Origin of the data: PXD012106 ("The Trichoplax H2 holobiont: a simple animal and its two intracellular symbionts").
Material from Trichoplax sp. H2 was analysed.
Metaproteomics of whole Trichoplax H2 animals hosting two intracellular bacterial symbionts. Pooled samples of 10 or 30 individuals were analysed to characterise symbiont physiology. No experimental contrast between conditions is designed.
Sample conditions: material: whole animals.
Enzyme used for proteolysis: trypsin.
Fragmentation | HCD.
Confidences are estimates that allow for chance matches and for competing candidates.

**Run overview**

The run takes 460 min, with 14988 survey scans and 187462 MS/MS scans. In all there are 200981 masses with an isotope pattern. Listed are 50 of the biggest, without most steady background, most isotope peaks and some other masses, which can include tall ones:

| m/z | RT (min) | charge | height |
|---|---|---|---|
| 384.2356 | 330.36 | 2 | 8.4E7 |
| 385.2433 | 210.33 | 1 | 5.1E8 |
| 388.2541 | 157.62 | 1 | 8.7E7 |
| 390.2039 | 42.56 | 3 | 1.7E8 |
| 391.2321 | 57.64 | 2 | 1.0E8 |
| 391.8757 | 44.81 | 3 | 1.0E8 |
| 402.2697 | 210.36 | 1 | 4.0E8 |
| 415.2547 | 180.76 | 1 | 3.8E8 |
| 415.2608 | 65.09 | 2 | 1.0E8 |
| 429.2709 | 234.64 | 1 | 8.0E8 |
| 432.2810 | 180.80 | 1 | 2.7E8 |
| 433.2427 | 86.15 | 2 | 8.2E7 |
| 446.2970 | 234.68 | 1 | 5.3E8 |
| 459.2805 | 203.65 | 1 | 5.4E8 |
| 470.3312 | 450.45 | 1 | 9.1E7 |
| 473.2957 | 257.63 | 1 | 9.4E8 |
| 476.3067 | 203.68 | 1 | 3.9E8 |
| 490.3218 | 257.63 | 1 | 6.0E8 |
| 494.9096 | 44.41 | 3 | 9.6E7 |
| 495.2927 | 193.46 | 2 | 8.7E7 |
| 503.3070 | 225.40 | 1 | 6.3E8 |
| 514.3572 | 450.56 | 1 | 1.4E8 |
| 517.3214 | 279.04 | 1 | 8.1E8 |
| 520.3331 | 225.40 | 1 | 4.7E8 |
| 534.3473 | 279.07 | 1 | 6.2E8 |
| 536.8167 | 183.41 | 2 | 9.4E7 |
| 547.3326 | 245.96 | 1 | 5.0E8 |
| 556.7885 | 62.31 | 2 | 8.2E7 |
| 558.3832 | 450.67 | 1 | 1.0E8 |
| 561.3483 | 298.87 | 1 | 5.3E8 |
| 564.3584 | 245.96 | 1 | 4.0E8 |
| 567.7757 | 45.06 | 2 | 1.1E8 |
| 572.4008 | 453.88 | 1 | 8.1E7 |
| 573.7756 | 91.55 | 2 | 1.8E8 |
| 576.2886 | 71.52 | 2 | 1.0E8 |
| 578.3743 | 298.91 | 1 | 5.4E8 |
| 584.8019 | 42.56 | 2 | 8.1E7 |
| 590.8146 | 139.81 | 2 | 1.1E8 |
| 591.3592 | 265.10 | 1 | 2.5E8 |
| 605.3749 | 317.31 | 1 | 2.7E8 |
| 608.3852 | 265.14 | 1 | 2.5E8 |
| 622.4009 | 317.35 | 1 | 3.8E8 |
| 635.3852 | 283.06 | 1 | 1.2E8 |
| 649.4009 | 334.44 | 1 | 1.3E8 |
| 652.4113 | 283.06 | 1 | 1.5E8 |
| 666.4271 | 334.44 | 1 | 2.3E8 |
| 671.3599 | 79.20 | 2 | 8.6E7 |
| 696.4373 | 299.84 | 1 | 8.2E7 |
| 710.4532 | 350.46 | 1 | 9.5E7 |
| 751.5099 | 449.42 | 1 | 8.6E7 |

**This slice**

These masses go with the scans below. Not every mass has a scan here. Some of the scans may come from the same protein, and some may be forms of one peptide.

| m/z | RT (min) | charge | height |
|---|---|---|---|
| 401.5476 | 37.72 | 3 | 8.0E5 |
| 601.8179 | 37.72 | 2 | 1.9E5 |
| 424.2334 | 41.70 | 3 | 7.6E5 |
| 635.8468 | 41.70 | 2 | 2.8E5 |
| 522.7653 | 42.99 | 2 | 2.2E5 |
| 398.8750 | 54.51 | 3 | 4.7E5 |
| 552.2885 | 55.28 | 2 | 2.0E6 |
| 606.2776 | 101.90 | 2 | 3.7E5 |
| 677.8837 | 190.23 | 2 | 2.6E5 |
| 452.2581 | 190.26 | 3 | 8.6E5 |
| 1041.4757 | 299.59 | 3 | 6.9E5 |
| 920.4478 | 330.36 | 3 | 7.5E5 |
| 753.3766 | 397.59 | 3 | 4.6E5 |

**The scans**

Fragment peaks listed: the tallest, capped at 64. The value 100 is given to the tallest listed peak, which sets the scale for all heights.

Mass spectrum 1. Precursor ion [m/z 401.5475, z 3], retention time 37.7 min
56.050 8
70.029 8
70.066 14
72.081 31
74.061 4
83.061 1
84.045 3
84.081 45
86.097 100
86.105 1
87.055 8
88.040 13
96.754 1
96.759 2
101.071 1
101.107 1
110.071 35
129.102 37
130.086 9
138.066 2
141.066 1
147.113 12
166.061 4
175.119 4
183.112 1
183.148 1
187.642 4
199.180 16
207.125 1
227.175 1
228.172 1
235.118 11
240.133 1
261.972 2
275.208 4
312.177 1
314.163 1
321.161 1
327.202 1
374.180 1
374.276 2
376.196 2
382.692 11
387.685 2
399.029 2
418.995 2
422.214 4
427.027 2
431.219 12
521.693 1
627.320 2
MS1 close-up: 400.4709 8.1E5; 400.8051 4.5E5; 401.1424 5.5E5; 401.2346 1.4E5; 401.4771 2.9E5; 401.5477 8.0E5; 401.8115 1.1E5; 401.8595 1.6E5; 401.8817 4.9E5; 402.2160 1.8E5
Hits: {"LLDPHHNTQK": "95%"}
Protein: non-specific serine/threonine protein kinase (TRIADDRAFT_49700, B3RLT4, Trichoplax adhaerens)
Ions assigned: 147.113 y1 | 74.061 y1++ | 627.320 y5 | 314.163 y5++ | 382.692 y6++ | 431.219 y7++ | 227.175 b2 | 129.102 y1-H2O | 130.086 y1-NH3 | 374.180 y6-NH3++ | 422.214 y7-H2O++ | 199.180 a2 | 207.125 internal-PH-CO | 235.118 internal-PH | 70.066 imm(P) | 84.045 imm(Q-NH3) | 84.081 imm(K-NH3) | 86.097 imm(L/I) | 87.055 imm(N) | 88.040 imm(D) | 101.071 imm(Q) | 101.107 imm(K) | 110.071 imm(H)

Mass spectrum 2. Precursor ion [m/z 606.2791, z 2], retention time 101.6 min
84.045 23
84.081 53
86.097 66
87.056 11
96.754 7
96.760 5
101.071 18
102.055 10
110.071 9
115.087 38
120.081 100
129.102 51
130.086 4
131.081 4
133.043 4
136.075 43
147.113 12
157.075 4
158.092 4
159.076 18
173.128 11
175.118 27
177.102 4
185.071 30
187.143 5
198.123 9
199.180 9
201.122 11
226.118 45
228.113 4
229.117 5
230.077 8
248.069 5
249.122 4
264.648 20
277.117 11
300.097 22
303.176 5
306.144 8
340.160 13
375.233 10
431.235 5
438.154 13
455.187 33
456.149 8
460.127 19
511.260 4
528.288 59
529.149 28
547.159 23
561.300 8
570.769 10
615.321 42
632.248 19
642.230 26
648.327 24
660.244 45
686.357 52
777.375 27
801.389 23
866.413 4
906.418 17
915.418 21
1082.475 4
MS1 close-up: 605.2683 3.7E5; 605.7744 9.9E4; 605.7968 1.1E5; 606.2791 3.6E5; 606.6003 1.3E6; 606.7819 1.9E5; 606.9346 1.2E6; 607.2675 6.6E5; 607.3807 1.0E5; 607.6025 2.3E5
Hits: {"TGFEESADSIR": "99%"}
Protein: Gamma-butyrobetaine dioxygenase (TRIADDRAFT_13890, B3RWF8, Trichoplax adhaerens)
Ions assigned: 175.118 y1 | 375.233 y3 | 561.300 y5 | 648.327 y6 | 777.375 y7 | 906.418 y8 | 159.076 b2 | 306.144 b3 | 158.092 y1-NH3 | 131.081 a2 | 84.045 imm(E-H2O) | 86.097 imm(L/I) | 102.055 imm(E) | 120.081 imm(F)

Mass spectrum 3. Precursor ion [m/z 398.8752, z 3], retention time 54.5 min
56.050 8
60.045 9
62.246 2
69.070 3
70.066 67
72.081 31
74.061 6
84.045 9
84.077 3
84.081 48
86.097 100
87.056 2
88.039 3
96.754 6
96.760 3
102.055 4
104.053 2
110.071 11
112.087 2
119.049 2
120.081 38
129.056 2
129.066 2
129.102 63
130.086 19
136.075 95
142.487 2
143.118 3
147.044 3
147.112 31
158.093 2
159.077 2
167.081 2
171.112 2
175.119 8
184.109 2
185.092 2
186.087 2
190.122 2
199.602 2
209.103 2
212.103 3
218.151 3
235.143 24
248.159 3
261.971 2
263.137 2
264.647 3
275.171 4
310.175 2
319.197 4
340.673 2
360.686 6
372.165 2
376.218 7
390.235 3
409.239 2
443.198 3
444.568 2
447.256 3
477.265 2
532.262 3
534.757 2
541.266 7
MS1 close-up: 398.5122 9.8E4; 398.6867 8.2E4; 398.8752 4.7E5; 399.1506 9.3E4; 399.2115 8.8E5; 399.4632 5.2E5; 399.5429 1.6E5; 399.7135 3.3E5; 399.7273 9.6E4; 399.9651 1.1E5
Hits: {"ISRDEFATGAK": "85%"}
Protein: EF-hand domain-containing protein (TRIADDRAFT_20811, B3RNF5, Trichoplax adhaerens)
Ions assigned: 147.112 y1 | 74.061 y1++ | 218.151 y2 | 275.171 y3 | 376.218 y4 | 447.256 y5 | 541.266 y10++ | 129.102 y1-H2O | 130.086 y1-NH3 | 532.262 y10-H2O++ | 60.045 imm(S) | 84.045 imm(E-H2O) | 84.081 imm(K-NH3) | 86.097 imm(L/I) | 88.039 imm(D) | 102.055 imm(E) | 112.087 imm(R-NH3) | 120.081 imm(F)

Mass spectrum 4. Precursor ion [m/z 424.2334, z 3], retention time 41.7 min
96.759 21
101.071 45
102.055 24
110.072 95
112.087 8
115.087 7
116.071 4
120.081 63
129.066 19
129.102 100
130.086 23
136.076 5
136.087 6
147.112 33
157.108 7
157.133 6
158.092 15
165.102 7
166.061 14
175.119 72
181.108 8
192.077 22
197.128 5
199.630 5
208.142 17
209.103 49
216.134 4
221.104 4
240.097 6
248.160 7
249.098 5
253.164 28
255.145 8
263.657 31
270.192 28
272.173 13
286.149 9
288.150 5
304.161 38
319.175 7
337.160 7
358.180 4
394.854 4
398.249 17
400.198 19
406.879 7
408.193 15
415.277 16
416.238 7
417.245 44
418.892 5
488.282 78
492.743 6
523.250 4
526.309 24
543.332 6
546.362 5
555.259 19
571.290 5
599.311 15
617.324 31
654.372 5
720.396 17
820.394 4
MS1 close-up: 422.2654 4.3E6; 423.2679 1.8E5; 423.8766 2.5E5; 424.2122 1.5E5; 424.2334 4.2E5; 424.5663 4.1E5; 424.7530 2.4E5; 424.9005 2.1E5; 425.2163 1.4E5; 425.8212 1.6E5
Hits: {"LRQQQEAIER": "99%"}
Protein: Uncharacterized protein (TRIADDRAFT_25536, B3RXS1, Trichoplax adhaerens)
Ions assigned: 175.119 y1 | 304.161 y2 | 417.245 y3 | 488.282 y4 | 617.324 y5 | 270.192 b2 | 398.249 b3 | 199.630 b3++ | 526.309 b4 | 263.657 b4++ | 654.372 b5 | 157.108 y1-H2O | 158.092 y1-NH3 | 286.149 y2-H2O | 599.311 y5-H2O | 492.743 y8-NH3++ | 253.164 b2-NH3 | 255.145 b4-NH3++ | 319.175 b5-NH3++ | 101.071 imm(Q) | 102.055 imm(E) | 112.087 imm(R-NH3)

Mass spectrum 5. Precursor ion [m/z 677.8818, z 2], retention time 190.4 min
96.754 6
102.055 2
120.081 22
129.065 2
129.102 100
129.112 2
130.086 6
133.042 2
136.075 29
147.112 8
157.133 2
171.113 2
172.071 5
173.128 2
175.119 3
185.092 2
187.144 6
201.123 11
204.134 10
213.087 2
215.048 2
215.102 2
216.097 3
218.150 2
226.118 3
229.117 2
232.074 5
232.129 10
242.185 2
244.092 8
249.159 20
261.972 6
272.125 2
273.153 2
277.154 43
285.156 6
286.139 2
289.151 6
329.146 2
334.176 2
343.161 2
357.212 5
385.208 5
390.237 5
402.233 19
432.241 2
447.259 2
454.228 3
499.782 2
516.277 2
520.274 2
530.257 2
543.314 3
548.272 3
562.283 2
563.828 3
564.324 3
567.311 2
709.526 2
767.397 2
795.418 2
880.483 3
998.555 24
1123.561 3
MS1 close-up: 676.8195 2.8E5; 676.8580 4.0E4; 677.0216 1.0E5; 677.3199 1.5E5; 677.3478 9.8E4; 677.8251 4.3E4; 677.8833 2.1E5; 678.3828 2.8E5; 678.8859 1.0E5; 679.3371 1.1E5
Hits: {"DLKPENLLLDGK": "90%"}
Protein: non-specific serine/threonine protein kinase (TRIADDRAFT_49700, B3RLT4, Trichoplax adhaerens)
Ions assigned: 147.112 y1 | 204.134 y2 | 432.241 y4 | 998.555 y9 | 499.782 y9++ | 563.828 y10++ | 229.117 b2 | 357.212 b3 | 129.102 y1-H2O | 130.086 y1-NH3 | 567.311 b10-H2O++ | 201.123 a2 | 102.055 imm(E) | 564.324 y10++ iso1

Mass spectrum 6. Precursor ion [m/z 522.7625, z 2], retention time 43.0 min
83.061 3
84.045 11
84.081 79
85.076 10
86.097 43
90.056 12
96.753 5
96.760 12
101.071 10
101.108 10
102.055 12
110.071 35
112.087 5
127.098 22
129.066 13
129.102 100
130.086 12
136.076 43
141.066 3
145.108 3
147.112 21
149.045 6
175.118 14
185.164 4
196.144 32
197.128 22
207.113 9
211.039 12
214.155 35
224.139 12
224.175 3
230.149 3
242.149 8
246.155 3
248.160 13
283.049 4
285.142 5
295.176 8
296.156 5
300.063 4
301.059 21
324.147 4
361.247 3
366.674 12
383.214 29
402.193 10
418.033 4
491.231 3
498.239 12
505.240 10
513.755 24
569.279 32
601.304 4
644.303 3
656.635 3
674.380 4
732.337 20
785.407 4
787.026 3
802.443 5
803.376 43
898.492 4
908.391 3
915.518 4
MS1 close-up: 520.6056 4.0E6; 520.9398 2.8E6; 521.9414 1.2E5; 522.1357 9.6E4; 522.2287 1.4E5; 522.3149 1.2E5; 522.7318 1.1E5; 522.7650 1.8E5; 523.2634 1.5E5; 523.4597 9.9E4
Hits: {"QIAYADHAR": "99%"}
Protein: Gamma-butyrobetaine dioxygenase (TRIADDRAFT_13890, B3RWF8, Trichoplax adhaerens)
Ions assigned: 175.118 y1 | 246.155 y2 | 383.214 y3 | 498.239 y4 | 569.279 y5 | 285.142 y5++ | 732.337 y6 | 366.674 y6++ | 803.376 y7 | 402.193 y7++ | 242.149 b2 | 224.139 b2-H2O | 295.176 b3-H2O | 296.156 b3-NH3 | 644.303 b6-H2O | 101.071 a1 | 214.155 a2 | 513.755 p-H2O++ | 84.045 imm(Q-NH3) | 86.097 imm(L/I) | 110.071 imm(H) | 112.087 imm(R-NH3) | 136.076 imm(Y)

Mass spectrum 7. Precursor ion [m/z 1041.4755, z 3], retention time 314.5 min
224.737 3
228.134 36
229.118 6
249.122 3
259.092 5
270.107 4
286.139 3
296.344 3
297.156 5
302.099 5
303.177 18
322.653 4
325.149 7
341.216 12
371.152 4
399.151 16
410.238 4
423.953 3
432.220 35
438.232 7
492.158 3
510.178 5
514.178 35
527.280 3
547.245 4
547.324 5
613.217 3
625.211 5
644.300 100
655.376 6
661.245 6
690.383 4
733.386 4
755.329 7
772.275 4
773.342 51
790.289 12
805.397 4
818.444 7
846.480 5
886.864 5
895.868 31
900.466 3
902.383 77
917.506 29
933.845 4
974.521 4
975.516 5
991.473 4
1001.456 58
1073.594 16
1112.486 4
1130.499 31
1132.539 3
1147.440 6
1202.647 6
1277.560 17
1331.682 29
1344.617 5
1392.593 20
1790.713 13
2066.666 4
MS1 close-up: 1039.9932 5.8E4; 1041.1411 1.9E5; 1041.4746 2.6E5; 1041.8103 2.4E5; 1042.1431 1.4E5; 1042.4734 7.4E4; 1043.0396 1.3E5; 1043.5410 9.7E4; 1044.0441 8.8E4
Hits: unassigned

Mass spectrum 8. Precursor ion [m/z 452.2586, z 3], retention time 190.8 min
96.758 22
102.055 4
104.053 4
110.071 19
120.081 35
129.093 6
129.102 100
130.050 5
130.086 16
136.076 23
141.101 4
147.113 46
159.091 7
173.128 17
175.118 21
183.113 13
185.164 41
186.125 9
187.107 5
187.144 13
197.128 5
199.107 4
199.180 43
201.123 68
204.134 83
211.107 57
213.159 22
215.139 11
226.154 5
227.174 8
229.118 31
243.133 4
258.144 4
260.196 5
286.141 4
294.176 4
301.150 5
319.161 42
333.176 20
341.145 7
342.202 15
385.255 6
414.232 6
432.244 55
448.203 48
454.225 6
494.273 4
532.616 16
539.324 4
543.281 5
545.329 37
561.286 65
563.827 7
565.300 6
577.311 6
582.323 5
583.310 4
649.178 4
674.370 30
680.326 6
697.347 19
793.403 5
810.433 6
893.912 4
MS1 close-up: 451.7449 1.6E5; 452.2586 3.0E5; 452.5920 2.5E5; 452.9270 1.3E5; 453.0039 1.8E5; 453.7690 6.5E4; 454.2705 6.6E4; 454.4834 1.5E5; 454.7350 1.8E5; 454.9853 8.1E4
The same neutral mass as scan 5, in a different charge state and at about the same time. Recurring here: scan 5's b2, y1, y2, y4 and y10++.
Hits: {"DLKPENLLLDGK": "99%"}
Protein: non-specific serine/threonine protein kinase (TRIADDRAFT_49700, B3RLT4, Trichoplax adhaerens)
Ions assigned: 147.113 y1 | 204.134 y2 | 319.161 y3 | 432.244 y4 | 545.329 y5 | 563.827 y10++ | 229.118 b2 | 583.310 b5 | 697.347 b6 | 810.433 b7 | 129.102 y1-H2O | 130.086 y1-NH3 | 186.125 y2-H2O | 187.107 y2-NH3 | 301.150 y3-H2O | 414.232 y4-H2O | 211.107 b2-H2O | 565.300 b5-H2O | 680.326 b6-NH3 | 793.403 b7-NH3 | 201.123 a2 | 199.180 internal-LL-CO | 226.154 internal-KP | 227.174 internal-LL | 286.141 internal-LDG | 341.145 internal-PEN | 342.202 internal-LLD | 102.055 imm(E)

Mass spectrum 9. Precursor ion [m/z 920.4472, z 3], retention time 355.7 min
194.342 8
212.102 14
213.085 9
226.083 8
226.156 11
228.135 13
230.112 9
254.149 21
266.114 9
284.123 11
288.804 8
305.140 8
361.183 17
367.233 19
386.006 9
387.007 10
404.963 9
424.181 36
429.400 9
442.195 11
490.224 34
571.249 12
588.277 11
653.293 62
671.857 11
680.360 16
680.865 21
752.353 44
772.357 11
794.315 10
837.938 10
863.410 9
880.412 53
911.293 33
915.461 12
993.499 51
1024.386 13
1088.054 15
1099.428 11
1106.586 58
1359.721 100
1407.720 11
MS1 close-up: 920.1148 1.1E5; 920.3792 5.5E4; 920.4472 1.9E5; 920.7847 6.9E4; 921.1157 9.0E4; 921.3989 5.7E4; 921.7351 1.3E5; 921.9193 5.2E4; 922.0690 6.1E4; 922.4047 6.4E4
Hits: not identified

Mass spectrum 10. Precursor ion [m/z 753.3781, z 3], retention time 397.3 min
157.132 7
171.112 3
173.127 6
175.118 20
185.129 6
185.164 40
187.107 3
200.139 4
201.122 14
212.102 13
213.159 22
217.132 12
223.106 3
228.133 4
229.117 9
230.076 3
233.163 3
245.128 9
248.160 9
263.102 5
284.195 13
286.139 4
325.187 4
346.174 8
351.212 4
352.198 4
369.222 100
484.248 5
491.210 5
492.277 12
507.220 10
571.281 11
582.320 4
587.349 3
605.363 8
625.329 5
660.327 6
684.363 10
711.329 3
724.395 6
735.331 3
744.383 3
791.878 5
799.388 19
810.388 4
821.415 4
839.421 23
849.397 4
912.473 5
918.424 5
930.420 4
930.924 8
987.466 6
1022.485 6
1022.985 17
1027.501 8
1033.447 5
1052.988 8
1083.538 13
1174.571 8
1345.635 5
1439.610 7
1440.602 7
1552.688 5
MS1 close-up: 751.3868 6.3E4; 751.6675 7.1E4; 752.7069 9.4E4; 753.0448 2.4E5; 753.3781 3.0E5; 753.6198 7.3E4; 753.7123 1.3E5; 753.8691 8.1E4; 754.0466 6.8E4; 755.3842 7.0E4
Hits: {"KPAVNDVDPFFDLDISDPPR via the M+1 peak": "99%"}
Protein: non-specific serine/threonine protein kinase (TRIADDRAFT_49700, B3RLT4, Trichoplax adhaerens)
Ions assigned: 175.118 y1 | 369.222 y3 | 484.248 y4 | 571.281 y5 | 684.363 y6 | 799.388 y7 | 912.473 y8 | 1027.501 y9 | 1174.571 y10 | 625.329 b6 | 724.395 b7 | 839.421 b8 | 1083.538 b10 | 1345.635 b12 | 351.212 y3-H2O | 352.198 y3-NH3 | 821.415 b8-H2O | 171.112 internal-AV | 173.127 internal-IS-CO | 201.122 internal-IS | 217.132 internal-PF-CO | 229.117 internal-DL | 230.076 internal-ND | 245.128 internal-PF | 263.102 internal-FD | 491.210 internal-FDLD | 507.220 internal-DPFF | 735.331 internal-PFFDLD

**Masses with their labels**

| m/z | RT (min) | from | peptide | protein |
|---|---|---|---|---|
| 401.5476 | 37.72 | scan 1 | LLDPHHNTQK | non-specific serine/threonine protein kinase (B3RLT4) |
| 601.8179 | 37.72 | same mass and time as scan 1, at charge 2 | LLDPHHNTQK | non-specific serine/threonine protein kinase (B3RLT4) |
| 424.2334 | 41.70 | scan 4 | LRQQQEAIER | Uncharacterized protein (B3RXS1) |
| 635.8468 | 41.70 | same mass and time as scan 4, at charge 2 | LRQQQEAIER | Uncharacterized protein (B3RXS1) |
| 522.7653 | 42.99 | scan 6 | QIAYADHAR | Gamma-butyrobetaine dioxygenase (B3RWF8) |
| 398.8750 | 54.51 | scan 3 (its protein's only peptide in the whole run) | ISRDEFATGAK | EF-hand domain-containing protein (B3RNF5) (rests on one peptide) |
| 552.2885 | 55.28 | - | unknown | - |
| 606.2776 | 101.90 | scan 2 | TGFEESADSIR | Gamma-butyrobetaine dioxygenase (B3RWF8) |
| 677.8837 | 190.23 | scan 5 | DLKPENLLLDGK | non-specific serine/threonine protein kinase (B3RLT4) |
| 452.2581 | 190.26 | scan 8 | DLKPENLLLDGK | non-specific serine/threonine protein kinase (B3RLT4) |
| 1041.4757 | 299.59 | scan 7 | unknown | - |
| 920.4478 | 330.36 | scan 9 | unknown | - |
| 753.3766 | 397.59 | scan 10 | KPAVNDVDPFFDLDISDPPR via the M+1 peak | non-specific serine/threonine protein kinase (B3RLT4) |

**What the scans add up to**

- Scans 1, 5, 8 and 10: 3 peptides of non-specific serine/threonine protein kinase (TRIADDRAFT_49700, B3RLT4, Trichoplax adhaerens). These scans cover residues 133-144, 305-314 and 327-346 of its 608 residues.
- Scans 2 and 6: 2 peptides of Gamma-butyrobetaine dioxygenase (TRIADDRAFT_13890, B3RWF8, Trichoplax adhaerens). These scans cover residues 285-293 and 347-357 of its 378 residues.